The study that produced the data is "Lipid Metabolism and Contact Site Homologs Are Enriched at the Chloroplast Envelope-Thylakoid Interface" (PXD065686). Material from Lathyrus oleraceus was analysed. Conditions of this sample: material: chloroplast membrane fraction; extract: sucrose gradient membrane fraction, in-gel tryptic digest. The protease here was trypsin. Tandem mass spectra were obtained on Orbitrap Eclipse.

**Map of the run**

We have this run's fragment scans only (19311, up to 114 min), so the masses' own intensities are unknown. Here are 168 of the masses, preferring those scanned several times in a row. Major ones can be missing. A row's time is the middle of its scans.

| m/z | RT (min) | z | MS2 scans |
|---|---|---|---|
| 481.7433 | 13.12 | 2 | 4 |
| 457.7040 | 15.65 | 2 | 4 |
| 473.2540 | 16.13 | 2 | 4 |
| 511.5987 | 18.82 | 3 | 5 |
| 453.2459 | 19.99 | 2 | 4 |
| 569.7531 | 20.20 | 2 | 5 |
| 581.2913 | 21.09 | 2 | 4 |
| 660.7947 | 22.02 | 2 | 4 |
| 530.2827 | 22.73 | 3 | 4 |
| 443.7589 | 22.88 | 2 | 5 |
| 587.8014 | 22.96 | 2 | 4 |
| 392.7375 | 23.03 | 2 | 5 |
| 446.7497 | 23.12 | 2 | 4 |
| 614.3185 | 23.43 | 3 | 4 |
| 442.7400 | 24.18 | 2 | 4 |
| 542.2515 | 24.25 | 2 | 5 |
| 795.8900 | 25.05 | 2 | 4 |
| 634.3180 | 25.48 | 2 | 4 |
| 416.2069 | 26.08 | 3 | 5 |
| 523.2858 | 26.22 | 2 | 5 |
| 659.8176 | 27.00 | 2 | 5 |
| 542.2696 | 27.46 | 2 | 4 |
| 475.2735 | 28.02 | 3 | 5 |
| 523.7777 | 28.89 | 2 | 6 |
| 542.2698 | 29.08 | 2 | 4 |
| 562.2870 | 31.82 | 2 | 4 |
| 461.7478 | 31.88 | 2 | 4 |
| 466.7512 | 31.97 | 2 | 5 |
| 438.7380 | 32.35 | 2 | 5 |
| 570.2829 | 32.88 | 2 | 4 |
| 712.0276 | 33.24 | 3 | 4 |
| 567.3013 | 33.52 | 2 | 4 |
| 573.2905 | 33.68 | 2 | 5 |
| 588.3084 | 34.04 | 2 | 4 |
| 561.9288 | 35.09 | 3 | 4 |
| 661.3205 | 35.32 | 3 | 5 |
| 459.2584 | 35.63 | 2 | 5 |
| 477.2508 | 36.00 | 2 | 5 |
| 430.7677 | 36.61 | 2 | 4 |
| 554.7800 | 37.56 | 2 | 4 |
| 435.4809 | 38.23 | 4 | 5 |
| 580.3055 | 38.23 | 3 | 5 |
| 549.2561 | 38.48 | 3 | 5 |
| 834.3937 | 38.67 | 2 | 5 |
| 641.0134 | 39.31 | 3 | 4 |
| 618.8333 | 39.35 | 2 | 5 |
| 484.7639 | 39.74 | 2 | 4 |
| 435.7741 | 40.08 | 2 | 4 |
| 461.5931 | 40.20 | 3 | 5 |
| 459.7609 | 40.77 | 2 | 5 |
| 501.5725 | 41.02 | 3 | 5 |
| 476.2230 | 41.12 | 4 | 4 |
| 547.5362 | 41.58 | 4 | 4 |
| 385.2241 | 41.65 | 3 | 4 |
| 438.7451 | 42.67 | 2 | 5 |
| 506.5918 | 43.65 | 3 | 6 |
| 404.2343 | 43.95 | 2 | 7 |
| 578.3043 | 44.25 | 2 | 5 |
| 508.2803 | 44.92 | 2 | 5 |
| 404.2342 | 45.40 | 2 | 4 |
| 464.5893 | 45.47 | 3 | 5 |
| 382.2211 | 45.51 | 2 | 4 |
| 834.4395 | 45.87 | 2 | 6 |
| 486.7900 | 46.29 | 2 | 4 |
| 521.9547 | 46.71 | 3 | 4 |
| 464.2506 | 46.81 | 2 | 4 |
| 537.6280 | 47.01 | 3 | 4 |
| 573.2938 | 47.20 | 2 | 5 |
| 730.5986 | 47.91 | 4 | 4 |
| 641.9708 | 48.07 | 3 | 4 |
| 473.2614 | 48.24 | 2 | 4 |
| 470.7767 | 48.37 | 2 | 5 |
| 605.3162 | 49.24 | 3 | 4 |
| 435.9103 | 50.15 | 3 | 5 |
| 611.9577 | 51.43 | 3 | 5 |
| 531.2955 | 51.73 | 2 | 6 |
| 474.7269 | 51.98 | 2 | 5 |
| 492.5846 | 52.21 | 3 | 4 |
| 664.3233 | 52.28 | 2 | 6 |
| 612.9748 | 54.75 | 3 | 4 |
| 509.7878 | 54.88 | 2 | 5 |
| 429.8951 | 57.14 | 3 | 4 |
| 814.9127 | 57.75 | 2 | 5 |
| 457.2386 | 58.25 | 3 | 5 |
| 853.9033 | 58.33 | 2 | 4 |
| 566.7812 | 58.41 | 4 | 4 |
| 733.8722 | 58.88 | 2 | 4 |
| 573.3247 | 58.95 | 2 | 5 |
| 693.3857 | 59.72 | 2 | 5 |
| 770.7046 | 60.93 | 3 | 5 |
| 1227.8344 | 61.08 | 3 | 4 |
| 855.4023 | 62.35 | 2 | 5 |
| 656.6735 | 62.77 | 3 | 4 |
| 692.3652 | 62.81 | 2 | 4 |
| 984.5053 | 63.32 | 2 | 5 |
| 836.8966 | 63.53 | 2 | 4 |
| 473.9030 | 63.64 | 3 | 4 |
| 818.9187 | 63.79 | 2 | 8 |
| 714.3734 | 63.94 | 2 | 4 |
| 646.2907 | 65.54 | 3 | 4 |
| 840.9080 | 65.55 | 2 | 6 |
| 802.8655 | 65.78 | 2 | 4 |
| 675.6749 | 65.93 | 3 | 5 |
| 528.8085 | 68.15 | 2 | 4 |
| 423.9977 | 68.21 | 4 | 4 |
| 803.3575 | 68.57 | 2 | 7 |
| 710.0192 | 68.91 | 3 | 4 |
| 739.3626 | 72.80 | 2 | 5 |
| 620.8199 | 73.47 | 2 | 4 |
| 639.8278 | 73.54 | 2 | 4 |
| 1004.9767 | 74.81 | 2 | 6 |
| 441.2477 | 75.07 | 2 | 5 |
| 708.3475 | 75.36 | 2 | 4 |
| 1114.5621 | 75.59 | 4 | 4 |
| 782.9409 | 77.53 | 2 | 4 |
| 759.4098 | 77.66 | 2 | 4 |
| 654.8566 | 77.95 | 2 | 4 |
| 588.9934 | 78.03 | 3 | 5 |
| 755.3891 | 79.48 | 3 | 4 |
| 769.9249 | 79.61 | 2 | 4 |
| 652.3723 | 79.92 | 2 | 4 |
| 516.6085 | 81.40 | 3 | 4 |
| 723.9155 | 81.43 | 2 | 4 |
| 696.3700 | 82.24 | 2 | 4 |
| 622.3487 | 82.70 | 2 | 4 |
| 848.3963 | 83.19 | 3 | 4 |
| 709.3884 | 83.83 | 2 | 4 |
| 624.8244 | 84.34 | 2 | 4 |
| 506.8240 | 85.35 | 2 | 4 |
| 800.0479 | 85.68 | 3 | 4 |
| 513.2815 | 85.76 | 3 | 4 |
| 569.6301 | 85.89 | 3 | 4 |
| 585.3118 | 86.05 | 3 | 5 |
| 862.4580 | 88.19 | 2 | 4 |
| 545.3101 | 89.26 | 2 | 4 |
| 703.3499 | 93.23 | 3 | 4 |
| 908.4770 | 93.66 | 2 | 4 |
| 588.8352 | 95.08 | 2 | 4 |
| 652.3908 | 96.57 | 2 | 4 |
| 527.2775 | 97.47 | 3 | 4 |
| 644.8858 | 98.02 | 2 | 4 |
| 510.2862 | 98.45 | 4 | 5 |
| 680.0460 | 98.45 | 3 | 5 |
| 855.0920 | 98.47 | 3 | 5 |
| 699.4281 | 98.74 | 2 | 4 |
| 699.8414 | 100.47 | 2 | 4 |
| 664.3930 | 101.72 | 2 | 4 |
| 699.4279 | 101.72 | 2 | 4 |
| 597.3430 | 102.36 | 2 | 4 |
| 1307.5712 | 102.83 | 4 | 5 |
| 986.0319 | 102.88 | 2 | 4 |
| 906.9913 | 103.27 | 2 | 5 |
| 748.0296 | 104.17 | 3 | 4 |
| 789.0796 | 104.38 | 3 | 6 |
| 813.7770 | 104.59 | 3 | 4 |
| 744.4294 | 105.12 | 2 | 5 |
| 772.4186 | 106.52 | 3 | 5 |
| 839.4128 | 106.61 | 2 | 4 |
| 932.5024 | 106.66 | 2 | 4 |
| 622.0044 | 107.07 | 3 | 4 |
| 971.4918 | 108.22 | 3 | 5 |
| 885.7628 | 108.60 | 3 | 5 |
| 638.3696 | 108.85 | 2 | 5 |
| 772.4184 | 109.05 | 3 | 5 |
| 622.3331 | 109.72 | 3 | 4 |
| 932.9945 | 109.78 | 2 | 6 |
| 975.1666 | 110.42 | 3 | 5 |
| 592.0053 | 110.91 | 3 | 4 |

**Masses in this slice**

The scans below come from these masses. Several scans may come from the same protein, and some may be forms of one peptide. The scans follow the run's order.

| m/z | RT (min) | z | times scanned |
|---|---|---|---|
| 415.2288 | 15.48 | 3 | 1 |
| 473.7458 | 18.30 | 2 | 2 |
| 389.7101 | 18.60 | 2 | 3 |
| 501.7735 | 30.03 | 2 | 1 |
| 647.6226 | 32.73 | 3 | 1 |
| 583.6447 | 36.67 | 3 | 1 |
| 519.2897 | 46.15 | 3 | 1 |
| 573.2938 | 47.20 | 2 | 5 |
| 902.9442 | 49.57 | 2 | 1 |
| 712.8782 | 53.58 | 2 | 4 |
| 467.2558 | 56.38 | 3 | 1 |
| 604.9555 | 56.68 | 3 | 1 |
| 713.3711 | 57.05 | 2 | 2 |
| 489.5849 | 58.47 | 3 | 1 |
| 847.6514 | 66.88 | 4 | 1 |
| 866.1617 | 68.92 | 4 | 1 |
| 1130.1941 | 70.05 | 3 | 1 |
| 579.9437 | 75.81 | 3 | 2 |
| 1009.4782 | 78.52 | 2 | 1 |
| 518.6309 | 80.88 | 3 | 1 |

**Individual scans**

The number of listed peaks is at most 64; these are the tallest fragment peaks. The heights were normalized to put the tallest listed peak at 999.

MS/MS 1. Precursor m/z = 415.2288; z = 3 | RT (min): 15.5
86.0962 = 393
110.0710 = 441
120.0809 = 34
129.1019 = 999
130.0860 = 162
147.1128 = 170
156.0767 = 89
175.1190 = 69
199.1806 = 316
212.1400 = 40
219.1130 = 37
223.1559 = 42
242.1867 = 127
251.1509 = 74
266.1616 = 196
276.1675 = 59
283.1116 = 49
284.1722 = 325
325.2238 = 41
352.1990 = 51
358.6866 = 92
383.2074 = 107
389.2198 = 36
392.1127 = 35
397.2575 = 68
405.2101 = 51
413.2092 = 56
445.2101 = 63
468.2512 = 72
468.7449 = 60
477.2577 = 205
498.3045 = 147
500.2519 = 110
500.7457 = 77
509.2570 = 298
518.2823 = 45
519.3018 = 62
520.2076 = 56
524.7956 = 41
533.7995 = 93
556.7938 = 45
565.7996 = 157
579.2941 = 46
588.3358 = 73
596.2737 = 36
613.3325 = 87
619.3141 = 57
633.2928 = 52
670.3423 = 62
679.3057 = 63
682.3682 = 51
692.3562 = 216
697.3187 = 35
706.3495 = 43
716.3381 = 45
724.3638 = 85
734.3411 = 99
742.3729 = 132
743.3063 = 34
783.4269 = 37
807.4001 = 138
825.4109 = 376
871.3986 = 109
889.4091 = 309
Annotated peaks:
  86.0962 imm. L/I
  110.0710 imm. H
  129.1019 y1-H2O+
  130.0860 y1-NH3+
  147.1128 y1+
  199.1806 a2+
  223.1559 LH-CO internal
  242.1867 LK internal
  251.1509 LH internal
  266.1616 y2-H2O+
  284.1722 y2+
  352.1990 TLH internal
  389.2198 LKM[Oxidation] internal
  392.1127 M[Oxidation]ED internal
  397.2575 y3+
  413.2092 y7-CH4SO++
  445.2101 y7++
  477.2577 y8-CH4SO++
  498.3045 y4+
  500.2519 y8-H2O++
  500.7457 y8-NH3++
  509.2570 y8++
  520.2076 KM[Oxidation]ED internal
  533.7995 y9-CH4SO++
  556.7938 y9-H2O++
  565.7996 y9++
  613.3325 y5+
  724.3638 y6-H2O+
  742.3729 y6+
  783.4269 b7-CH4SO+
  825.4109 y7-CH4SO+
  871.3986 y7-H2O+
  889.4091 y7+
Possible sequences:
1. LLKM[Oxidation]EDTLHK	very strong, 99%

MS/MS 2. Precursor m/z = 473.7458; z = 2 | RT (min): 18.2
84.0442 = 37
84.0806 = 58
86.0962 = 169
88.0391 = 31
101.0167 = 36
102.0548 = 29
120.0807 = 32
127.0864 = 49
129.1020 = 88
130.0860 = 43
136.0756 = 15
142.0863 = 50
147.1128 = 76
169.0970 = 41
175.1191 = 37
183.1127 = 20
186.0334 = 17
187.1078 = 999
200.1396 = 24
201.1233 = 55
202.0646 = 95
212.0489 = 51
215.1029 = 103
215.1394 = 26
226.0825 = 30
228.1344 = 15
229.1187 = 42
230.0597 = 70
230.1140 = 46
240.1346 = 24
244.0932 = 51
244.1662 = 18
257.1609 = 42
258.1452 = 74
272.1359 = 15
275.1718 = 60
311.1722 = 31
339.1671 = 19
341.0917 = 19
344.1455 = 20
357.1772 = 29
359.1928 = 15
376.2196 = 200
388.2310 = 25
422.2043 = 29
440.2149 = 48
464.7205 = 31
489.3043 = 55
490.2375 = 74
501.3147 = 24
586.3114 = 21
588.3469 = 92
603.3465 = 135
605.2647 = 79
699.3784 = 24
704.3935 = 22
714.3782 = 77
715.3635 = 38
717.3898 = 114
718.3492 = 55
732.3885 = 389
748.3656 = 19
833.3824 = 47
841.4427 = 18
Annotated peaks:
  84.0442 imm. E-H2O
  84.0806 imm. K-NH3
  86.0962 imm. L/I
  88.0391 a1+
  102.0548 imm. E
  129.1020 y1-H2O+
  130.0860 y1-NH3+
  147.1128 y1+
  187.1078 a2+
  200.1396 NI-CO internal
  201.1233 VE-CO internal
  215.1029 b2+
  215.1394 IT internal
  226.0825 EN-H2O internal
  228.1344 NI internal
  229.1187 VE internal
  230.1140 TQ internal
  244.0932 EN internal
  257.1609 y2-H2O+
  258.1452 y2-NH3+
  275.1718 y2+
  339.1671 ENI-H2O internal
  344.1455 b3+
  357.1772 ENI internal
  359.1928 y3-NH3+
  376.2196 y3+
  489.3043 y4+
  603.3465 y5+
  714.3782 y6-H2O+
  715.3635 y6-NH3+
  732.3885 y6+
Possible sequences:
1. DVENITQK	very strong, 99%

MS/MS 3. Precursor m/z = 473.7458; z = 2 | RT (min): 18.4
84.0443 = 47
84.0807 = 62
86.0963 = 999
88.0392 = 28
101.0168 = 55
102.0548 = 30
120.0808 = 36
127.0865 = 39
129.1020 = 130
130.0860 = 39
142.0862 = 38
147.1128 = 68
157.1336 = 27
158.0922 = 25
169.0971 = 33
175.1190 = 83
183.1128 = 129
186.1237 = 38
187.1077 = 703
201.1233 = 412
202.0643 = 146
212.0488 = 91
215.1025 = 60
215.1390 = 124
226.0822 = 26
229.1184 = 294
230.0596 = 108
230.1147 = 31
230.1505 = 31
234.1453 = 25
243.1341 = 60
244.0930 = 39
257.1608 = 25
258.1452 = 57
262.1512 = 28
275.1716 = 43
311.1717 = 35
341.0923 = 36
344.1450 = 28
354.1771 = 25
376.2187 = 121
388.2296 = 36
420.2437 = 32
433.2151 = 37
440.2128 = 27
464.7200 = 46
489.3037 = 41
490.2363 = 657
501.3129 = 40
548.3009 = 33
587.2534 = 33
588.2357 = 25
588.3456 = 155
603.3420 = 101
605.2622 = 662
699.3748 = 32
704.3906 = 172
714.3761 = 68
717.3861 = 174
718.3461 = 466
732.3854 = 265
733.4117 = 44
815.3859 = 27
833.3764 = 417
The same precursor as scan 2 and at about the same time. The peaks in common include scan 2's b2+, b3+, y1+, y2+, y3+, y4+, y5+ and y6+.
Annotated peaks:
  84.0443 imm. E-H2O
  84.0807 imm. K-NH3
  86.0963 imm. L/I
  88.0392 a1+
  102.0548 imm. E
  129.1020 y1-H2O+
  130.0860 y1-NH3+
  147.1128 y1+
  187.1077 a2+
  215.1025 b2+
  257.1608 y2-H2O+
  258.1452 y2-NH3+
  275.1716 y2+
  344.1450 b3+
  376.2187 y3+
  489.3037 y4+
  603.3420 y5+
  714.3761 y6-H2O+
  732.3854 y6+
Possible sequences:
1. DVENITQK	very strong, 99%

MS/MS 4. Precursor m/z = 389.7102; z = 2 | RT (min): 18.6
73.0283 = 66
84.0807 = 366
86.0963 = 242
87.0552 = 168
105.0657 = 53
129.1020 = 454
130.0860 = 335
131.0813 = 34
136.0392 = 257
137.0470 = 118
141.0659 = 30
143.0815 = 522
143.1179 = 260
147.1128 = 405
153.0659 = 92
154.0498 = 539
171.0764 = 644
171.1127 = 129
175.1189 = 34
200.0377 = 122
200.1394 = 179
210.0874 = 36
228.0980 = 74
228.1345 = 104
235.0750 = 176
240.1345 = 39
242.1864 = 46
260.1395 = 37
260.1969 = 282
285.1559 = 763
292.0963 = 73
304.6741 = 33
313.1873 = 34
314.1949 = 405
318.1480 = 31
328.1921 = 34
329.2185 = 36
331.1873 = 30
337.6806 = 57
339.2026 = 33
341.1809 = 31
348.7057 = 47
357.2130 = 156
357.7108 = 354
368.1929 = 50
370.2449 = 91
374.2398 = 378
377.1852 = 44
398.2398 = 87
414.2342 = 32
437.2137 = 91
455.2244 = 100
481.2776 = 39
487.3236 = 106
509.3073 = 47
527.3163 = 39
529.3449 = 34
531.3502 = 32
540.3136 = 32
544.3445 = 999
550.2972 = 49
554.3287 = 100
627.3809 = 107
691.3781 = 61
Annotated peaks:
  84.0807 imm. K-NH3
  86.0963 imm. L/I
  87.0552 imm. N
  129.1020 y1-H2O+
  130.0860 y1-NH3+
  147.1128 y1+
  171.0764 b2-CH4SO+
  228.0980 b3-CH4SO+
  235.0750 b2+
  242.1864 y2-H2O+
  260.1969 y2+
  285.1559 GIN internal
  292.0963 b3+
  318.1480 M[Oxidation]GI internal
  337.6806 y6-NH3++
  341.1809 b4-CH4SO+
  357.2130 y3-NH3+
  357.7108 precursor-CH4SO++
  374.2398 y3+
  398.2398 GINL internal
  455.2244 b5-CH4SO+
  487.3236 y4+
  527.3163 y5-NH3+
  544.3445 y5+
  627.3809 y6-CH4SO+
  691.3781 y6+
Possible sequences:
1. SM[Oxidation]GINLK	very strong, 99%

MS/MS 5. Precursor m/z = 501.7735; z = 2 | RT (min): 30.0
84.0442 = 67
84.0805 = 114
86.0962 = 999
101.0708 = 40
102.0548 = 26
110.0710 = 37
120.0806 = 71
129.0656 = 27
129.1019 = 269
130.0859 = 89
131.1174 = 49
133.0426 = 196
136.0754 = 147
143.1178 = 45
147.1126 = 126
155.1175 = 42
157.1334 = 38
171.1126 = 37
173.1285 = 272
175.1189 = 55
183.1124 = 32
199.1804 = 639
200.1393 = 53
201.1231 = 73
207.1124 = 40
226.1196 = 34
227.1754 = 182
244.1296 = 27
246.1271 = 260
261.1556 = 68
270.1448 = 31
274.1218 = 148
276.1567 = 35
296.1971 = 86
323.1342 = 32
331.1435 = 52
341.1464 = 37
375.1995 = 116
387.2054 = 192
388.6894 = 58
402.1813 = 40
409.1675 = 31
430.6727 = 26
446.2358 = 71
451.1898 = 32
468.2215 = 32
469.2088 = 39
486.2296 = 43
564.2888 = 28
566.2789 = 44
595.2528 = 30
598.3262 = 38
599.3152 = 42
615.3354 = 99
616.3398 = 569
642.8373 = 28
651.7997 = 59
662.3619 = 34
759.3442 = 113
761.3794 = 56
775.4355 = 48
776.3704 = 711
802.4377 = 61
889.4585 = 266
Annotated peaks:
  84.0805 imm. K-NH3
  86.0962 imm. L/I
  101.0708 GA-CO internal
  129.0656 GA internal
  129.1019 y1-H2O+
  130.0859 y1-NH3+
  133.0426 imm. C(cam)
  143.1178 IG-CO internal
  147.1126 y1+
  171.1126 IG internal
  199.1804 a2+
  227.1754 b2+
  244.1296 y2-NH3+
  246.1271 LC[Carbamidomethyl]-CO internal
  261.1556 y2+
  274.1218 LC[Carbamidomethyl] internal
  331.1435 C[Carbamidomethyl]IG internal
  375.1995 y3+
  387.2054 b3+
  388.6894 y7++
  402.1813 C[Carbamidomethyl]IGA internal
  446.2358 y4+
  486.2296 y5-NH3+
  599.3152 y6-NH3+
  616.3398 y6+
  759.3442 y7-NH3+
  776.3704 y7+
  889.4585 y8+
Possible sequences:
1. ILC[Carbamidomethyl]IGANNK	very strong, 99%

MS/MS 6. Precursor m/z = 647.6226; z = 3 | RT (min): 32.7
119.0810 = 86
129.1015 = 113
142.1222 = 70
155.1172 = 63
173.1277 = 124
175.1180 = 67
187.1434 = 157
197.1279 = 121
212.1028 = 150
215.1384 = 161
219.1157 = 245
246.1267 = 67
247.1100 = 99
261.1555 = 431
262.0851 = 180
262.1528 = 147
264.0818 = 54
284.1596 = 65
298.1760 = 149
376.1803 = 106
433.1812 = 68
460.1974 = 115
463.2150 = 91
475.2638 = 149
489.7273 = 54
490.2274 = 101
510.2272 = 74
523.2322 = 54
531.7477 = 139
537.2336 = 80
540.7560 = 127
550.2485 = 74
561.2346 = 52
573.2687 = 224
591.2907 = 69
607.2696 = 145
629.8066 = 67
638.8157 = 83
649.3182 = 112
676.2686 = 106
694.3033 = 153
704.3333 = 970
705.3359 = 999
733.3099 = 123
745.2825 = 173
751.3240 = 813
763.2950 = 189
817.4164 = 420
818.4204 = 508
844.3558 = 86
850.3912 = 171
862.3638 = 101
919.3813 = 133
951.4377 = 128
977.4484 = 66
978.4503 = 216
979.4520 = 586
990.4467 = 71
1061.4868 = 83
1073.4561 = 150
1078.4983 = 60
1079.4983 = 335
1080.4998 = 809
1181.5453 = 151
Annotated peaks:
  129.1015 y1-H2O+
  219.1157 a2+
  247.1100 b2+
  261.1555 y2+
  376.1803 y3+
  463.2150 y4+
  550.2485 y5+
  561.2346 b6+
  607.2696 y6+
  676.2686 b7+
  694.3033 y7+
  733.3099 y8-H2O+
  745.2825 b8-H2O+
  751.3240 y8+
  763.2950 b8+
  844.3558 b9-H2O+
  850.3912 y9+
  862.3638 b9+
  919.3813 b10+
  951.4377 y10+
  1061.4868 y12-H2O+
  1073.4561 b12-H2O+
  1079.4983 y12+
Possible sequences:
1. M[Oxidation]VGEGADSVGATVGSGSSN[Deamidated]NK	strong, 95%

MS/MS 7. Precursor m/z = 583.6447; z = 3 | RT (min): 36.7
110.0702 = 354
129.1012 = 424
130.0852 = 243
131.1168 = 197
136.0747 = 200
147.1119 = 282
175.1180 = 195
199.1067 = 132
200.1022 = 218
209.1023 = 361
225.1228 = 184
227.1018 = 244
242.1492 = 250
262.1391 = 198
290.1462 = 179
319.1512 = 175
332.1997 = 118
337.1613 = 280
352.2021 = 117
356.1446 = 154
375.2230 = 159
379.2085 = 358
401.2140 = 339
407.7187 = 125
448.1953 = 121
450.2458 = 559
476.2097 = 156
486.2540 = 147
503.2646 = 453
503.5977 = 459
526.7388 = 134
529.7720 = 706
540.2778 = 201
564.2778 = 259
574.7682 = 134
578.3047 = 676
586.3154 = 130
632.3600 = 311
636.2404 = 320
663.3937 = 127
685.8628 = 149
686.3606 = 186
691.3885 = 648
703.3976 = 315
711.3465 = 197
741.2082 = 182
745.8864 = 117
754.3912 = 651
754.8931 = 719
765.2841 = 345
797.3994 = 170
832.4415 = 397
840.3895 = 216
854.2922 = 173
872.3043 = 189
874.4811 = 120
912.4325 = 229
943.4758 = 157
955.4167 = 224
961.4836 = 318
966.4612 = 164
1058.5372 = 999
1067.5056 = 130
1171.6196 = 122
Annotated peaks:
  110.0702 imm. H
  129.1012 y1-H2O+
  130.0852 y1-NH3+
  147.1119 y1+
  199.1067 PE-CO internal
  200.1022 AQ internal
  209.1023 HA internal
  225.1228 b2-NH3+
  227.1018 PE internal
  242.1492 b2+
  262.1391 y2+
  337.1613 QHA internal
  352.2021 y6++
  356.1446 PEE internal
  375.2230 y3+
  379.2085 b3+
  407.7187 y7-H2O++
  450.2458 b4+
  486.2540 y4-H2O+
  503.2646 y13+++
  503.5977 y13+++ 13C
  529.7720 y9++
  578.3047 b5+
  586.3154 y10++
  632.3600 y5+
  663.3937 a6+
  685.8628 y12++
  686.3606 y12++ 13C
  691.3885 b6+
  703.3976 y6+
  754.3912 y13++
  754.8931 y13++ 13C
  832.4415 y7+
  943.4758 y8-H2O+
  961.4836 y8+
  1058.5372 y9+
  1171.6196 y10+
Possible sequences:
1. LQHAQLPEEAKELDK	very strong, 99%
Probable co-eluting peptide: NPDEFYPER (2+), giving y1+ 175.1180, y3+ 401.2140, y4+ 564.2778, y5+ 711.3465, y6+ 840.3895, y7+ 955.4167

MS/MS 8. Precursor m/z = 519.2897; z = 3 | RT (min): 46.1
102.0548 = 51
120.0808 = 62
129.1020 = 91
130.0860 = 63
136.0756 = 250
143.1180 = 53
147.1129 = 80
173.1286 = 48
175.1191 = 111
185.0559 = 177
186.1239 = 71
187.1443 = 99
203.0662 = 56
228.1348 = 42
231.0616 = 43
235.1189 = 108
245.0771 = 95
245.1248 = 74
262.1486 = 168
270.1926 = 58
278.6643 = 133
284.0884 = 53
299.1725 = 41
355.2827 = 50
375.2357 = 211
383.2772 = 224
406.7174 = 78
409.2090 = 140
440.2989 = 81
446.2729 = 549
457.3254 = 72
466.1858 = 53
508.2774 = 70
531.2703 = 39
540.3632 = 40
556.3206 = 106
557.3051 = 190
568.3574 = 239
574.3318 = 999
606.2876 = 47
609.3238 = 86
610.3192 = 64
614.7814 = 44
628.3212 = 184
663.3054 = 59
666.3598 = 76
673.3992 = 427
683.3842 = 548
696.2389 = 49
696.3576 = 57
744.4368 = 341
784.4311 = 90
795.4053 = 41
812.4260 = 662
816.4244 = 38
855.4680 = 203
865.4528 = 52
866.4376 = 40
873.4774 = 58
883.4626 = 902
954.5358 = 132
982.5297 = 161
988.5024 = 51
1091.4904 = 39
Annotated peaks:
  102.0548 imm. E
  175.1191 y1+
  228.1348 VQ internal
  245.0771 DE internal
  245.1248 y2-NH3+
  262.1486 y2+
  270.1926 b2+
  278.6643 y5-H2O++
  299.1725 IGQ internal
  355.2827 a3+
  375.2357 y3+
  383.2772 b3+
  406.7174 b7++
  440.2989 b4+
  446.2729 y4+
  540.3632 a5+
  556.3206 y5-H2O+
  557.3051 y5-NH3+
  568.3574 b5+
  574.3318 y5+
  666.3598 b6-NH3+
  673.3992 y6+
  683.3842 b6+
  744.4368 y7+
  784.4311 a7+
  795.4053 b7-NH3+
  812.4260 b7+
  855.4680 y8-H2O+
  865.4528 b8-H2O+
  866.4376 b8-NH3+
  873.4774 y8+
  883.4626 b8+
  954.5358 a9+
  982.5297 b9+
  988.5024 y9+
Possible sequences:
1. RIIGQDEAVQAISR	very strong, 99%
Probable co-eluting peptide: DDPHAC[Carbamidomethyl]YSTVFDK (3+), giving y1+ 147.1129, b2+ 231.0616, y3+ 409.2090, y4+ 508.2774, y5+ 609.3238, b6+ 696.2389, y6+ 696.3576

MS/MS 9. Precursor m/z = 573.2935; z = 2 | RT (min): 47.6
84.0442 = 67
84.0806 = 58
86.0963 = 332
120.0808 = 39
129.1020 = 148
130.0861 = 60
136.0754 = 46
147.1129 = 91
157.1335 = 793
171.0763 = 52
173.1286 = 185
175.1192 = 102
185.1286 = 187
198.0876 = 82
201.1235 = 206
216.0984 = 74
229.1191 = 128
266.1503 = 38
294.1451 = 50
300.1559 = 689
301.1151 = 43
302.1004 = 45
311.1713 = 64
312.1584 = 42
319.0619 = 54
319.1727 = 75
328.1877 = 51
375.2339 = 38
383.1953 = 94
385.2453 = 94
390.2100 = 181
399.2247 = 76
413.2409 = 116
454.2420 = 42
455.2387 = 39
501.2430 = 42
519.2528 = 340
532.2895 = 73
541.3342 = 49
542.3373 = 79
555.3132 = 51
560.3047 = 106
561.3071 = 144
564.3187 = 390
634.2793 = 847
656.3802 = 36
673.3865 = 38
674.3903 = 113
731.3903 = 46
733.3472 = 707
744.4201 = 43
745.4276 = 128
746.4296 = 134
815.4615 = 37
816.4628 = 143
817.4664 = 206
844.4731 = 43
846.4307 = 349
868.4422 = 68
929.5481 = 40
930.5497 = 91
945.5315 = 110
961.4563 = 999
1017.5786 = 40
Annotated peaks:
  84.0442 imm. E-H2O
  86.0963 imm. L/I
  157.1335 a2+
  175.1192 y1+
  185.1286 b2+
  198.0876 AGS-H2O internal
  201.1235 ID-CO internal
  216.0984 AGS internal
  229.1191 ID internal
  300.1559 b3+
  319.1727 y3+
  328.1877 DLV internal
  385.2453 a4+
  390.2100 y4+
  413.2409 b4+
  501.2430 y5-H2O+
  519.2528 y5+
  634.2793 y6+
  733.3472 y7+
  846.4307 y8+
  961.4563 y9+
Possible sequences:
1. AIDLVDEAGSR	very strong, 99%

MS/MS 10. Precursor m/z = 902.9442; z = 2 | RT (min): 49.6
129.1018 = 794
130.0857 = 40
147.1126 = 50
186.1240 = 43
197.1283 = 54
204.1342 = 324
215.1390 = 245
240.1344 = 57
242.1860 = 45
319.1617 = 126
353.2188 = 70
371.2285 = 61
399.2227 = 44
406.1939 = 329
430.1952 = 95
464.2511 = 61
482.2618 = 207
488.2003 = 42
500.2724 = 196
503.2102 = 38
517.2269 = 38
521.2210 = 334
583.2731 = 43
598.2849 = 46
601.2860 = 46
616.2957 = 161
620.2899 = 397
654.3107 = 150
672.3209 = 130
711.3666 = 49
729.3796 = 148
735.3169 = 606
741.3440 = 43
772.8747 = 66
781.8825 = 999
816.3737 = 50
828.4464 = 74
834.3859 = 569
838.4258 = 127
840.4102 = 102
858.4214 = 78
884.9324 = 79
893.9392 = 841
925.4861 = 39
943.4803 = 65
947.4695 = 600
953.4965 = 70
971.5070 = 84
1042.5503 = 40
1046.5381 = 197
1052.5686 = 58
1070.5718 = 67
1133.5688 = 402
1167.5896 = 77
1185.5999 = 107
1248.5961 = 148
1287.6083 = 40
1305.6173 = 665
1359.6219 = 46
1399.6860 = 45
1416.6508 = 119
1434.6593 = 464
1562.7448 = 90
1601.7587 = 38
Annotated peaks:
  129.1018 y1-H2O+
  130.0857 y1-NH3+
  147.1126 y1+
  186.1240 y2-H2O+
  204.1342 y2+
  215.1390 a2+
  242.1860 IK internal
  319.1617 y3+
  353.2188 b3-H2O+
  371.2285 b3+
  406.1939 y4+
  430.1952 KEGD internal
  482.2618 b4-H2O+
  500.2724 b4+
  503.2102 y5-H2O+
  521.2210 y5+
  620.2899 y6+
  654.3107 b6-H2O+
  672.3209 b6+
  735.3169 y7+
  741.3440 b7-H2O+
  772.8747 y15-H2O++
  781.8825 y15++
  816.3737 y8-H2O+
  834.3859 y8+
  838.4258 y16++
  840.4102 b8-H2O+
  858.4214 b8+
  893.9392 precursor-H2O++
  947.4695 y9+
  953.4965 b9-H2O+
  971.5070 b9+
  1046.5381 y10+
  1052.5686 b10-H2O+
  1070.5718 b10+
  1133.5688 y11+
  1167.5896 b11-H2O+
  1185.5999 b11+
  1248.5961 y12+
  1287.6083 y13-H2O+
  1305.6173 y13+
  1399.6860 b13+
  1416.6508 y14-H2O+
  1434.6593 y14+
  1562.7448 y15+
  1601.7587 b15+
Possible sequences:
1. EIKEGDSVIVDVDSDGK	very strong, 99%

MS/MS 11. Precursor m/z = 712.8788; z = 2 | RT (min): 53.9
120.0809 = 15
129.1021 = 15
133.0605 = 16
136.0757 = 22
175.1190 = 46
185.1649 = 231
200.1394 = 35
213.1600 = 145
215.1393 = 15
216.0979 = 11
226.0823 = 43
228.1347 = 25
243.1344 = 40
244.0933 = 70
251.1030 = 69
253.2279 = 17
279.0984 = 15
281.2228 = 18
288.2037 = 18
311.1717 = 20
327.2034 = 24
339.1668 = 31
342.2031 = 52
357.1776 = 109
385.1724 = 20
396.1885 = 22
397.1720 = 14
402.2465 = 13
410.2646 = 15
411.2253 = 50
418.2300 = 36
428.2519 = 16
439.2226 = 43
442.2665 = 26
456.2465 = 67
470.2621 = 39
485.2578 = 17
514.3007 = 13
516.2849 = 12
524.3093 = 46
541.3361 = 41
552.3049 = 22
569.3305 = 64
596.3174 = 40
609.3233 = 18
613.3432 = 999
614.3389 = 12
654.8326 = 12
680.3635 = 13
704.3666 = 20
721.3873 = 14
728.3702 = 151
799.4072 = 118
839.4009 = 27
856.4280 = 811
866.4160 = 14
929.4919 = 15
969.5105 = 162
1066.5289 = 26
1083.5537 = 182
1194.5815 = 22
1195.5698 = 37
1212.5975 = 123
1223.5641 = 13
Annotated peaks:
  175.1190 y1+
  185.1649 a2+
  200.1394 NL-CO internal
  213.1600 b2+
  215.1393 LE-CO internal
  216.0979 EN-CO internal
  226.0823 EN-H2O internal
  228.1347 NL internal
  243.1344 LE internal
  244.0933 EN internal
  288.2037 y2+
  339.1668 LEN-H2O internal
  342.2031 b3+
  357.1776 LEN internal
  402.2465 y3+
  428.2519 a4+
  439.2226 b4-NH3+
  456.2465 b4+
  470.2621 LENL internal
  485.2578 y9++
  516.2849 y4+
  541.3361 a5+
  552.3049 b5-NH3+
  569.3305 b5+
  596.3174 y5-NH3+
  609.3233 b6-NH3+
  613.3432 y5+
  654.8326 y12-NH3++
  680.3635 b7-NH3+
  704.3666 precursor-NH3++
  728.3702 y6+
  799.4072 y7+
  839.4009 y8-NH3+
  856.4280 y8+
  969.5105 y9+
  1066.5289 y10-NH3+
  1083.5537 y10+
  1194.5815 y11-H2O+
  1195.5698 y11-NH3+
  1212.5975 y11+
Possible sequences:
1. VLENLGADPNNIR	very strong, 99%

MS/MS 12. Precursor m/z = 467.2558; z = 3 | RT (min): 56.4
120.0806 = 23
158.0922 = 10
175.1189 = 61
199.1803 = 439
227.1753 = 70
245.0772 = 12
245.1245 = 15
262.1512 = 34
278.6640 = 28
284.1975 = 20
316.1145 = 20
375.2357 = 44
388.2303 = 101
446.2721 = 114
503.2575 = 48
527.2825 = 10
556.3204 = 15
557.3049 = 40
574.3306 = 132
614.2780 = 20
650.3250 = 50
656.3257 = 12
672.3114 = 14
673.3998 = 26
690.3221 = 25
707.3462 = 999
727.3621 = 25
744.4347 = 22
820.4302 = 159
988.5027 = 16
Against scan 8, this peptide measures about 156.10 Da lighter. The peaks in common include that scan's y1+, y2+, y3+, y4+, y5+, y6+, y7+ and y9+. Shifted by that mass: that scan's b3+ to 227.1753 (b2+ here), b4+ to 284.1975 (b3+ here), b6+ to 527.2825 (b5+ here), b7+ to 656.3257 (b6+ here), b8+ to 727.3621 (b7+ here).
Annotated peaks:
  158.0922 y1-NH3+
  175.1189 y1+
  199.1803 a2+
  227.1753 b2+
  245.0772 DE internal
  245.1245 y2-NH3+
  262.1512 y2+
  278.6640 y5-H2O++
  284.1975 b3+
  316.1145 DEA internal
  375.2357 y3+
  446.2721 y4+
  527.2825 b5+
  556.3204 y5-H2O+
  557.3049 y5-NH3+
  574.3306 y5+
  656.3257 b6+
  673.3998 y6+
  727.3621 b7+
  744.4347 y7+
  988.5027 y9+
Possible sequences:
1. IIGQDEAVQAISR	very strong, 99%
Probable co-eluting peptide: IIGFDNVR (2+), giving y3+ 388.2303, y4+ 503.2575, y5+ 650.3250, y6+ 707.3462, y7+ 820.4302

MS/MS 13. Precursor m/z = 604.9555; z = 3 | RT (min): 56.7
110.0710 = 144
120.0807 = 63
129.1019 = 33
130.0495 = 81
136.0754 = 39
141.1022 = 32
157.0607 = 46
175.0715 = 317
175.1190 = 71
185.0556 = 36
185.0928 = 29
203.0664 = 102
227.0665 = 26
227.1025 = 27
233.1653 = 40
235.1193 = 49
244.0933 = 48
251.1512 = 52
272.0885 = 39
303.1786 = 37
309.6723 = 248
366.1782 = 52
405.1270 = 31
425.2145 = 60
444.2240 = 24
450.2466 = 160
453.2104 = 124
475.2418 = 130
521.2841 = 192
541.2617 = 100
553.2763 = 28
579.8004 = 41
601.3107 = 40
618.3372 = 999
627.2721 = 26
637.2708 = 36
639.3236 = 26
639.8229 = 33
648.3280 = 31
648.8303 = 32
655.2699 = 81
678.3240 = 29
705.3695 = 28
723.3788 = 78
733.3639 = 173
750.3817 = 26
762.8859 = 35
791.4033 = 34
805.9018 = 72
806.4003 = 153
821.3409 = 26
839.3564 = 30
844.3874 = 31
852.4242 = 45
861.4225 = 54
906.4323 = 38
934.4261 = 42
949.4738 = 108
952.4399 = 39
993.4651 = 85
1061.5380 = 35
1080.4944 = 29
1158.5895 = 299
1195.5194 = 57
Annotated peaks:
  110.0710 imm. H
  120.0807 imm. F
  175.0715 a2+
  175.1190 y1+
  185.0556 b2-H2O+
  185.0928 PS internal
  203.0664 b2+
  235.1193 HP internal
  244.0933 QD internal
  251.1512 IH internal
  272.0885 b3-H2O+
  303.1786 y2+
  309.6723 y5++
  366.1782 DIH internal
  405.1270 b4+
  444.2240 PAFQ internal
  450.2466 y3+
  453.2104 SDIH internal
  521.2841 y4+
  541.2617 PSLQD internal
  579.8004 y10++
  601.3107 y5-NH3+
  618.3372 y5+
  627.2721 a6+
  639.3236 y11-H2O++
  639.8229 y11-H2O++ 13C
  648.3280 y11++
  648.8303 y11++ 13C
  655.2699 b6+
  733.3639 y6+
  805.9018 y14++
  821.3409 b8-H2O+
  839.3564 b8+
  861.4225 y7+
  934.4261 b9-H2O+
  952.4399 b9+
  1061.5380 y9+
  1080.4944 b10+
  1158.5895 y10+
  1195.5194 b11+
Possible sequences:
1. DSSDIHPSLQDPAFQR	very strong, 99%

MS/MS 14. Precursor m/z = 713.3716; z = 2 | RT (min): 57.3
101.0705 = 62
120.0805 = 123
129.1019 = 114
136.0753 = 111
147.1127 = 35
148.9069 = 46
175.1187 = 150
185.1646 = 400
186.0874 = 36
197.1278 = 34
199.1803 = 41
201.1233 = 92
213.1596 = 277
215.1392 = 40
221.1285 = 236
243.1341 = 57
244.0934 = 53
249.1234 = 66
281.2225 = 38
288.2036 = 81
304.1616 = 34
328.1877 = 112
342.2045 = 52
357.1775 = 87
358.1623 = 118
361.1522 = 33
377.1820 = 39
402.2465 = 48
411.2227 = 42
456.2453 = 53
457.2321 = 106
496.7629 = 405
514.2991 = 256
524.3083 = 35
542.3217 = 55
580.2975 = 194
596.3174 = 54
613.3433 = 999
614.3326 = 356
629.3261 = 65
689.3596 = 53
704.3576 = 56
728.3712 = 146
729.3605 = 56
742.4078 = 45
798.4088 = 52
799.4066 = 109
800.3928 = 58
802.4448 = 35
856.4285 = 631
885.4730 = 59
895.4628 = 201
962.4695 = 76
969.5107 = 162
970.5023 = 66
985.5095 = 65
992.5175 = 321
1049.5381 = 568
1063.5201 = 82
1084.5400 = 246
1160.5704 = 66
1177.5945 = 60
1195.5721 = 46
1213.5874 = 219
Against scan 11, this peptide measures about 0.99 Da heavier. Shared peaks include that scan's y1+, y2+, y3+, y5+, y6+, y7+, y8+ and y9+. Shifted by that mass: that scan's b4+ to 457.2321, y10+ to 1084.5400, y11+ to 1213.5874.
Annotated peaks:
  175.1187 y1+
  185.1646 a2+
  213.1596 b2+
  215.1392 LE-CO internal
  243.1341 LE internal
  244.0934 GAD internal
  288.2036 y2+
  342.2045 b3+
  357.1775 N[Deamidated]LGA internal
  358.1623 LEN[Deamidated] internal
  402.2465 y3+
  457.2321 b4+
  596.3174 y5-NH3+
  613.3433 y5+
  704.3576 precursor-H2O++
  728.3712 y6+
  799.4066 y7+
  856.4285 y8+
  969.5107 y9+
  1084.5400 y10+
  1195.5721 y11-H2O+
  1213.5874 y11+
Possible sequences:
1. VLEN[Deamidated]LGADPNNIR	very strong, 99%

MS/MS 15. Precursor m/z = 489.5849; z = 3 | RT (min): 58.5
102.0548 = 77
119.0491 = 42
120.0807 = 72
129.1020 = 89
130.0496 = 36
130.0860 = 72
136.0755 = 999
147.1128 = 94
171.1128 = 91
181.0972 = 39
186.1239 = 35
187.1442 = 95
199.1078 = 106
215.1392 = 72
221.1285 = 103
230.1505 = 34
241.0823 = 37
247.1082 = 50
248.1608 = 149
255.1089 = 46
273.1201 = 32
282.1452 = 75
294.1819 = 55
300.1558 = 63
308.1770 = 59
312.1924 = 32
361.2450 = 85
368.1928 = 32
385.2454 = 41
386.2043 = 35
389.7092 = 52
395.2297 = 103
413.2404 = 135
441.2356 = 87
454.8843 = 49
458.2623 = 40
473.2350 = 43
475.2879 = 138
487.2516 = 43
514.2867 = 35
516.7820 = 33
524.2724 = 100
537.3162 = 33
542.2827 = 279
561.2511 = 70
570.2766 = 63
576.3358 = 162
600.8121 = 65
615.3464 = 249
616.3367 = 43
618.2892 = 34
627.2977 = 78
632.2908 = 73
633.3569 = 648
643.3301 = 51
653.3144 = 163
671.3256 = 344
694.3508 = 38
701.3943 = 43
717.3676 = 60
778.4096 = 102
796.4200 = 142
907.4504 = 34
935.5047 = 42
Annotated peaks:
  102.0548 imm. E
  129.1020 y1-H2O+
  130.0860 y1-NH3+
  136.0755 imm. Y
  147.1128 y1+
  171.1128 a2+
  181.0972 b2-H2O+
  187.1442 TL-CO internal
  199.1078 b2+
  215.1392 TL internal
  230.1505 y2-H2O+
  248.1608 y2+
  255.1089 GTN-H2O internal
  273.1201 GTN internal
  282.1452 b3-H2O+
  294.1819 PTL-H2O internal
  300.1558 b3+
  308.1770 y6-H2O++
  312.1924 PTL internal
  361.2450 y3+
  385.2454 a4+
  386.2043 GTNL internal
  389.7092 y7-H2O++
  395.2297 b4-H2O+
  413.2404 b4+
  441.2356 PTLE internal
  458.2623 y4-NH3+
  475.2879 y4+
  514.2867 a5+
  524.2724 b5-H2O+
  542.2827 b5+
  570.2766 PTLEE internal
  576.3358 y5+
  615.3464 y6-H2O+
  616.3367 y6-NH3+
  633.3569 y6+
  643.3301 a6+
  653.3144 b6-H2O+
  671.3256 b6+
  778.4096 y7-H2O+
  796.4200 y7+
  907.4504 y8-H2O+
Possible sequences:
1. TPTLEEYGTNLTK	very strong, 99%

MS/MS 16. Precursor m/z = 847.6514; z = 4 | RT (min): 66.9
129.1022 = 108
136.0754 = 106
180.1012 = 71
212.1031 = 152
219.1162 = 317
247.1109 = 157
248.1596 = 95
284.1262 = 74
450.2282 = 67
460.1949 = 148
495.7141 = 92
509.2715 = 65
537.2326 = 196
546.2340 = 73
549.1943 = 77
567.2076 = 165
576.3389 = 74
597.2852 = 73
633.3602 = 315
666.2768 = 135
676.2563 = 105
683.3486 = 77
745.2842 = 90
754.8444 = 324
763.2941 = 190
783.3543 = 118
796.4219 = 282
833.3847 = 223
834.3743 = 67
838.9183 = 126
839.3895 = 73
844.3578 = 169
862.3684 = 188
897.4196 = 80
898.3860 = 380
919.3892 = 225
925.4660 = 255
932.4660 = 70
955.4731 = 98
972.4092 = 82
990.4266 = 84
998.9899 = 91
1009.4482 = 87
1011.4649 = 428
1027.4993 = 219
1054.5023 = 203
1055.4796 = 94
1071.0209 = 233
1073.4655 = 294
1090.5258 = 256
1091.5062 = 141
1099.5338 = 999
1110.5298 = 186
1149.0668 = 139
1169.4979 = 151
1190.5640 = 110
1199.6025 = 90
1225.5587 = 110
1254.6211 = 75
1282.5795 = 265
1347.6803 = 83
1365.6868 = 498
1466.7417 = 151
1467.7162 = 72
Relative to scan 6, this peptide measures about 1446.73 Da heavier. Shared peaks include that scan's b2+, b7+, b8+, b9+ and b10+.
Annotated peaks:
  129.1022 y1-H2O+
  136.0754 imm. Y
  219.1162 a2+
  247.1109 b2+
  248.1596 y2+
  576.3389 y5+
  633.3602 y6+
  676.2563 b7+
  683.3486 y12++
  745.2842 b8-H2O+
  763.2941 b8+
  796.4219 y7+
  844.3578 b9-H2O+
  862.3684 b9+
  919.3892 b10+
  925.4660 y8+
  955.4731 y17++
  972.4092 b11-H2O+
  990.4266 b11+
  998.9899 y18++
  1027.4993 y19++
  1054.5023 y9+
  1071.0209 y20++
  1073.4655 b12-H2O+
  1090.5258 y21-H2O++
  1099.5338 y21++
  1149.0668 y22++
  1190.5640 y23-H2O++
  1199.6025 y23++
  1254.6211 y25-H2O++
  1347.6803 y12-H2O+
  1365.6868 y12+
  1466.7417 y13+
Possible sequences:
1. M[Oxidation]VGEGADSVGATVGSGSSNNKTPTLEEYGTNLTK	very strong, 99%

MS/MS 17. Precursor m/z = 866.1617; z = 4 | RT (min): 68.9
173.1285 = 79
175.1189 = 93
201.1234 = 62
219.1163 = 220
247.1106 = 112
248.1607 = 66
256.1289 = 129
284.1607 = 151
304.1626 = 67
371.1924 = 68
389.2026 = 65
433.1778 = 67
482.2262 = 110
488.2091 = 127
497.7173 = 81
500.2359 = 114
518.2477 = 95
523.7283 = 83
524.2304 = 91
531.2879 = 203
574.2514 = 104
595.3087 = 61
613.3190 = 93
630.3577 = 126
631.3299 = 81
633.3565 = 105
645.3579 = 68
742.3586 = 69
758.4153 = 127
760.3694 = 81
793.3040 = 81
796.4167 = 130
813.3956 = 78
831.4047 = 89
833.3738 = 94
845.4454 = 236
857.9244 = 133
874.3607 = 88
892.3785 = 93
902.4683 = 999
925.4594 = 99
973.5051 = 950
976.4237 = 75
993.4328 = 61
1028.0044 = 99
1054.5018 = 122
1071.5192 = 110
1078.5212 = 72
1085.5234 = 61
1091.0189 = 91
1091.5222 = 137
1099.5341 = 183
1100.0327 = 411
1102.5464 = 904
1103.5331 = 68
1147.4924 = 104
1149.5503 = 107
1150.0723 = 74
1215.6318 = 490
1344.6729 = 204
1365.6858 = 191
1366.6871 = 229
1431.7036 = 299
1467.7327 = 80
Against scan 15, the neutral mass is about 1994.88 Da heavier. Shared peaks include scan 15's y2+, y6+ and y7+.
Annotated peaks:
  219.1163 a2+
  247.1106 b2+
  248.1607 y2+
  433.1778 b4+
  633.3565 y6+
  793.3040 b8+
  796.4167 y7+
  874.3607 b9-H2O+
  892.3785 b9+
  925.4594 y8+
  993.4328 b10+
  1054.5018 y9+
  1091.0189 y21-NH3++
  1091.5222 y21-NH3++ 13C
  1099.5341 y21++
  1100.0327 y21++ 13C
  1147.4924 b12-H2O+
  1365.6858 y12+
  1366.6871 y12+ 13C
Possible sequences:
1. M[Oxidation]VGESADSVTATVGSGSSNNKTPTLEEYGTNLTK	strong, 90%

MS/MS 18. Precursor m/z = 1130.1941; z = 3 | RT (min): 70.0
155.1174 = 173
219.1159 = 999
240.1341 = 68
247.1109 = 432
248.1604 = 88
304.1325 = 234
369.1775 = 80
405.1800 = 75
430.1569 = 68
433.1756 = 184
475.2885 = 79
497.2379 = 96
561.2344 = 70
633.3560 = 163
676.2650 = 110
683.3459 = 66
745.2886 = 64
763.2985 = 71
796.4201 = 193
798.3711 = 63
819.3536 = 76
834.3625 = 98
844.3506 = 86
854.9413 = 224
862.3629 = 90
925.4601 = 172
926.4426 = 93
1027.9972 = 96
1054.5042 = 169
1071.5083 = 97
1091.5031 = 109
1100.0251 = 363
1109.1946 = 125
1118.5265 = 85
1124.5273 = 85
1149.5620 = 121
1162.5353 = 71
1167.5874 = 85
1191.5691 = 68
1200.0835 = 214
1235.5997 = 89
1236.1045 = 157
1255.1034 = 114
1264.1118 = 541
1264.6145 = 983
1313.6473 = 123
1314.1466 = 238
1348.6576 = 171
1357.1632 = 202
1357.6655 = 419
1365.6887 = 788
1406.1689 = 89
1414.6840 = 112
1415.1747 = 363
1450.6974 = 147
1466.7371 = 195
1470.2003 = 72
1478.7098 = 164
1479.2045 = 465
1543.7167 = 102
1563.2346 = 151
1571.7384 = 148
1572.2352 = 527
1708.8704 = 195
Against scan 16, the neutral mass is about 0.98 Da heavier. Shared peaks include scan 16's y2+, y6+, y7+, y8+, y9+, y12+, y12++ and y13+. Moved by the same mass, divided by the ion's charge: scan 16's y19++ to 1027.9972, y20++ to 1071.5083, y21++ to 1100.0251, y22++ to 1149.5620, y23++ to 1200.0835.
Annotated peaks:
  219.1159 a2+
  240.1341 b3-CH4SO+
  247.1109 b2+
  248.1604 y2+
  304.1325 b3+
  369.1775 b4-CH4SO+
  405.1800 a4+
  433.1756 b4+
  475.2885 y4+
  497.2379 b6-CH4SO+
  561.2344 b6+
  633.3560 y6+
  676.2650 b7+
  683.3459 y12++
  745.2886 b8-H2O+
  763.2985 b8+
  796.4201 y7+
  834.3625 a9+
  844.3506 b9-H2O+
  854.9413 y15++
  862.3629 b9+
  925.4601 y8+
  1027.9972 y19++
  1054.5042 y9+
  1071.5083 y20++
  1091.5031 y21-NH3++
  1100.0251 y21++
  1124.5273 precursor-NH3+++
  1149.5620 y22++
  1167.5874 y10+
  1191.5691 y23-NH3++
  1200.0835 y23++
  1235.5997 y24++
  1236.1045 y24++ 13C
  1255.1034 y25-H2O++
  1264.1118 y25++
  1264.6145 y25++ 13C
  1313.6473 y26++
  1314.1466 y26++ 13C
  1348.6576 y12-NH3+
  1357.1632 y27++
  1357.6655 y27++ 13C
  1365.6887 y12+
  1406.1689 y28-NH3++
  1414.6840 y28++
  1415.1747 y28++ 13C
  1466.7371 y13+
  1470.2003 y30-NH3++
  1478.7098 y30++
  1479.2045 y30++ 13C
  1563.2346 y32-NH3++
  1571.7384 y32++
  1572.2352 y32++ 13C
  1708.8704 y15+
Possible sequences:
1. M[Oxidation]VGEGADSVGATVGSGSSN[Deamidated]NKTPTLEEYGTNLTK	strong, 95%

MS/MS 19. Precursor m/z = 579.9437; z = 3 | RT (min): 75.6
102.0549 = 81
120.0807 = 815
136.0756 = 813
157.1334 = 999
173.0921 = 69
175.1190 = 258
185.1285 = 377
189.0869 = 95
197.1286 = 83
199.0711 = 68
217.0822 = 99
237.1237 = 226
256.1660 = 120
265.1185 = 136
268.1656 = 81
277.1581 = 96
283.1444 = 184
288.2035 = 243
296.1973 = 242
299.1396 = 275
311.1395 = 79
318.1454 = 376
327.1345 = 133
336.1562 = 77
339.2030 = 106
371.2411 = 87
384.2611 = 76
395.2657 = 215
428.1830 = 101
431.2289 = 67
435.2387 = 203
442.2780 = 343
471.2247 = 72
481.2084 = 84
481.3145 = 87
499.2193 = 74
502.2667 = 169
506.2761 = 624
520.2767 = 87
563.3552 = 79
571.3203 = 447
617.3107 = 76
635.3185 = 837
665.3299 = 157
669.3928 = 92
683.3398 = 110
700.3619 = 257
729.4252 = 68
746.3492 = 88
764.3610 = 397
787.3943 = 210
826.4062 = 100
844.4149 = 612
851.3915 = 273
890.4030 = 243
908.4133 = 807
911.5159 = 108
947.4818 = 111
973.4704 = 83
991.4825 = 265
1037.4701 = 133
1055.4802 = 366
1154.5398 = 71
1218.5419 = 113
Annotated peaks:
  102.0549 imm. E
  120.0807 imm. F
  136.0756 imm. Y
  157.1334 a2+
  173.0921 AT internal
  175.1190 y1+
  185.1285 b2+
  189.0869 SE-CO internal
  199.0711 SE-H2O internal
  217.0822 SE internal
  237.1237 TY-CO internal
  256.1660 b3+
  265.1185 TY internal
  283.1444 YF-CO internal
  288.2035 y2+
  299.1396 YY-CO internal
  311.1395 YF internal
  318.1454 ATY-H2O internal
  327.1345 YY internal
  336.1562 ATY internal
  339.2030 b4-H2O+
  371.2411 y3-CH4SO+
  428.1830 TYY internal
  435.2387 y3+
  442.2780 y4-CH4SO+
  499.2193 ATYY internal
  502.2667 b5-H2O+
  506.2761 y4+
  520.2767 b5+
  571.3203 y5-CH4SO+
  617.3107 y5-H2O+
  635.3185 y5+
  665.3299 b6-H2O+
  683.3398 b6+
  700.3619 y6-CH4SO+
  746.3492 y6-H2O+
  764.3610 y6+
  787.3943 y7-CH4SO+
  844.4149 y8-CH4SO+
  851.3915 y7+
  890.4030 y8-H2O+
  908.4133 y8+
  991.4825 y9-CH4SO+
  1037.4701 y9-H2O+
  1055.4802 y9+
  1218.5419 y10+
Possible sequences:
1. ALATYYFGSEEAM[Oxidation]IR	very strong, 99%

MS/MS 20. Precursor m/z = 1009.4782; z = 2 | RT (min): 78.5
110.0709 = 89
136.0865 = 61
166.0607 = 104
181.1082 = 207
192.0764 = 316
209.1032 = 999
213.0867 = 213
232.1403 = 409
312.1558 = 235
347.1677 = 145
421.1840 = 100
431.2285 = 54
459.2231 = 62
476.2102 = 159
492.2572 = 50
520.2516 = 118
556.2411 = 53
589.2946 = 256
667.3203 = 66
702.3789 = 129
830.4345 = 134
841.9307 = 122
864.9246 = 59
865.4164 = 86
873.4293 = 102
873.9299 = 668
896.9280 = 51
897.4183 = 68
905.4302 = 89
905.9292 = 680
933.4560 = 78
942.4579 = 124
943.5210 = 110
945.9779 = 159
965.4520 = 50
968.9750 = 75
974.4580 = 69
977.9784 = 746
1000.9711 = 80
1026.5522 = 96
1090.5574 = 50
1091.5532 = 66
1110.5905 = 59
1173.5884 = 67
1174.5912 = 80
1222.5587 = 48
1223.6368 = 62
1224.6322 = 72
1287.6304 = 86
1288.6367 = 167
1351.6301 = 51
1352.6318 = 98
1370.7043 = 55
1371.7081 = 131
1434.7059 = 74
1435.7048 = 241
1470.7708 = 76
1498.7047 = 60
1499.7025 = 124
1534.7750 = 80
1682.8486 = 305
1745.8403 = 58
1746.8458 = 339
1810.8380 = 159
Annotated peaks:
  110.0709 imm. H
  181.1082 a2+
  209.1032 b2+
  232.1403 y2+
  312.1558 PDV internal
  347.1677 y3+
  421.1840 b4+
  459.2231 PDVF internal
  476.2102 y4+
  492.2572 a5+
  520.2516 b5+
  589.2946 y5+
  667.3203 b6+
  702.3789 y6+
  830.4345 y7+
  873.4293 y15-CH4SO++
  905.4302 y15++
  943.5210 y8+
  965.4520 y16-NH3++
  1000.9711 precursor-NH3++
  1026.5522 y9-CH4SO+
  1090.5574 y9+
  1091.5532 y9+ 13C
  1173.5884 y10-CH4SO+
  1174.5912 y10-CH4SO+ 13C
  1287.6304 y11-CH4SO+
  1351.6301 y11+
  1434.7059 y12-CH4SO+
  1498.7047 y12+
Possible sequences:
1. AHPDVFNM[Oxidation]M[Oxidation]LQILEDGR	very strong, 99%

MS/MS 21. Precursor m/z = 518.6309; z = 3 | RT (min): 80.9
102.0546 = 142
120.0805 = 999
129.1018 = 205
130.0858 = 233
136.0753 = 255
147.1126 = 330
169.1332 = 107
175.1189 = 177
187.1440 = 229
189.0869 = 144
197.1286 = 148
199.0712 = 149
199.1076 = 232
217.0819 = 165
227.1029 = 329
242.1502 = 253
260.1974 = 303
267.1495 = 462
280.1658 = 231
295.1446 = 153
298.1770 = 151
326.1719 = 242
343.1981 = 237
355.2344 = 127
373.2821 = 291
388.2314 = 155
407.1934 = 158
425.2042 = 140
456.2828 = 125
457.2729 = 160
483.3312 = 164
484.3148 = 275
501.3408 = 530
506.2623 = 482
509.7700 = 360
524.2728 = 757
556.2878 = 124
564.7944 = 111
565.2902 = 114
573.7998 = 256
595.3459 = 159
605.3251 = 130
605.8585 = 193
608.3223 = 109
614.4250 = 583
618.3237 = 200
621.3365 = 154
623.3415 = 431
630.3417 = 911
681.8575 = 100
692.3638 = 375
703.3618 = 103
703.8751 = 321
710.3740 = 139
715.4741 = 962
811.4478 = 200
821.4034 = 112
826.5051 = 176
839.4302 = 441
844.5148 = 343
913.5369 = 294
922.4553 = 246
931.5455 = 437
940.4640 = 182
Annotated peaks:
  102.0546 imm. E
  129.1018 y1-H2O+
  130.0858 y1-NH3+
  147.1126 y1+
  169.1332 a2+
  187.1440 y3++
  189.0869 SE-CO internal
  197.1286 b2+
  199.0712 SE-H2O internal
  199.1076 PT internal
  217.0819 SE internal
  227.1029 PE internal
  242.1502 IQ internal
  260.1974 y2+
  298.1770 a3+
  326.1719 b3+
  343.1981 TIQ internal
  355.2344 IQI internal
  373.2821 y3+
  425.2042 PEPT internal
  456.2828 TIQI internal
  457.2729 y8-H2O++
  483.3312 y4-H2O+
  484.3148 y4-NH3+
  501.3408 y4+
  506.2623 b5-H2O+
  524.2728 b5+
  595.3459 a6+
  605.3251 b6-H2O+
  605.8585 y11-H2O++
  614.4250 y5+
  623.3415 b6+
  692.3638 b7-H2O+
  710.3740 b7+
  715.4741 y6+
  821.4034 b8-H2O+
  826.5051 y7-H2O+
  844.5148 y7+
  913.5369 y8-H2O+
  922.4553 b9-H2O+
  931.5455 y8+
  940.4640 b9+
Possible sequences:
1. VPEPTVSETIQILK	moderate, 65%
2. PVEPTVSETIQILK	very weak, 35%

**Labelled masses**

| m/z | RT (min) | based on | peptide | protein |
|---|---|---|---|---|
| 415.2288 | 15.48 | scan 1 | LLKM[Oxidation]EDTLHK | Chaperone protein ClpC, chloroplastic (P35100) |
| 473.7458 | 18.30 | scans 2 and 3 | DVENITQK | Uncharacterized protein (A0A9D5H117) |
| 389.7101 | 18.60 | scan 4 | SM[Oxidation]GINLK | Chaperone protein ClpC, chloroplastic (P35100) |
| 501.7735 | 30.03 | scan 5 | ILC[Carbamidomethyl]IGANNK | Uncharacterized protein (A0A9D5H117) |
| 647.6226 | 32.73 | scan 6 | M[Oxidation]VGEGADSVGATVGSGSSN[Deamidated]NK | a variant or close relative of Chaperone protein ClpC, chloroplastic (P35100) |
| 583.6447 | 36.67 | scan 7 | LQHAQLPEEAKELDK | Chaperone protein ClpC, chloroplastic (P35100) |
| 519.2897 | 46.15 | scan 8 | RIIGQDEAVQAISR | Chaperone protein ClpC, chloroplastic (P35100) |
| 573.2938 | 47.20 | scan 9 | AIDLVDEAGSR | Chaperone protein ClpC, chloroplastic (P35100) |
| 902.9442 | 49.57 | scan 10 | EIKEGDSVIVDVDSDGK | Chaperone protein ClpC, chloroplastic (P35100) |
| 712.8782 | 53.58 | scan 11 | VLENLGADPNNIR | a variant or close relative of Chaperone protein ClpC, chloroplastic (P35100) |
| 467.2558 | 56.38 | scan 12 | IIGQDEAVQAISR | Chaperone protein ClpC, chloroplastic (P35100) |
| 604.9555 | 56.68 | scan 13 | DSSDIHPSLQDPAFQR | Uncharacterized protein (A0A9D5H117) |
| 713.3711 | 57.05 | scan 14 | VLEN[Deamidated]LGADPNNIR | a variant or close relative of Chaperone protein ClpC, chloroplastic (P35100) |
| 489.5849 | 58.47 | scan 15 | TPTLEEYGTNLTK | Chaperone protein ClpC, chloroplastic (P35100) |
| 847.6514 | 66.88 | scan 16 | M[Oxidation]VGEGADSVGATVGSGSSNNKTPTLEEYGTNLTK | a variant or close relative of Chaperone protein ClpC, chloroplastic (P35100) |
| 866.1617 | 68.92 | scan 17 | M[Oxidation]VGESADSVTATVGSGSSNNKTPTLEEYGTNLTK | Chaperone protein ClpC, chloroplastic (P35100) |
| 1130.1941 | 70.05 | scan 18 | M[Oxidation]VGEGADSVGATVGSGSSN[Deamidated]NKTPTLEEYGTNLTK | a variant or close relative of Chaperone protein ClpC, chloroplastic (P35100) |
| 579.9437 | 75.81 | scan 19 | ALATYYFGSEEAM[Oxidation]IR | a variant or close relative of Chaperone protein ClpC, chloroplastic (P35100) |
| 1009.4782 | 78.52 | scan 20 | AHPDVFNM[Oxidation]M[Oxidation]LQILEDGR | Chaperone protein ClpC, chloroplastic (P35100) |
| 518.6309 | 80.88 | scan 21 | VPEPTVSETIQILK (uncertain) | a variant or close relative of Chaperone protein ClpC, chloroplastic (P35100), if the peptide is right |

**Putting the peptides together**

- Scans 1, 4, 6, 7, 8, 9, 10, 11, 12, 14, 15, 16, 17, 18, 19 and 20: 14 peptides of Chaperone protein ClpC, chloroplastic (P35100) or of its close relatives. Scan 21 may belong here too.
- Scans 2, 3, 5 and 13: 3 peptides of Uncharacterized protein (KIW84_015818, A0A9D5H117). These scans cover residues 167-182, 283-291 and 687-694 of its 810 residues.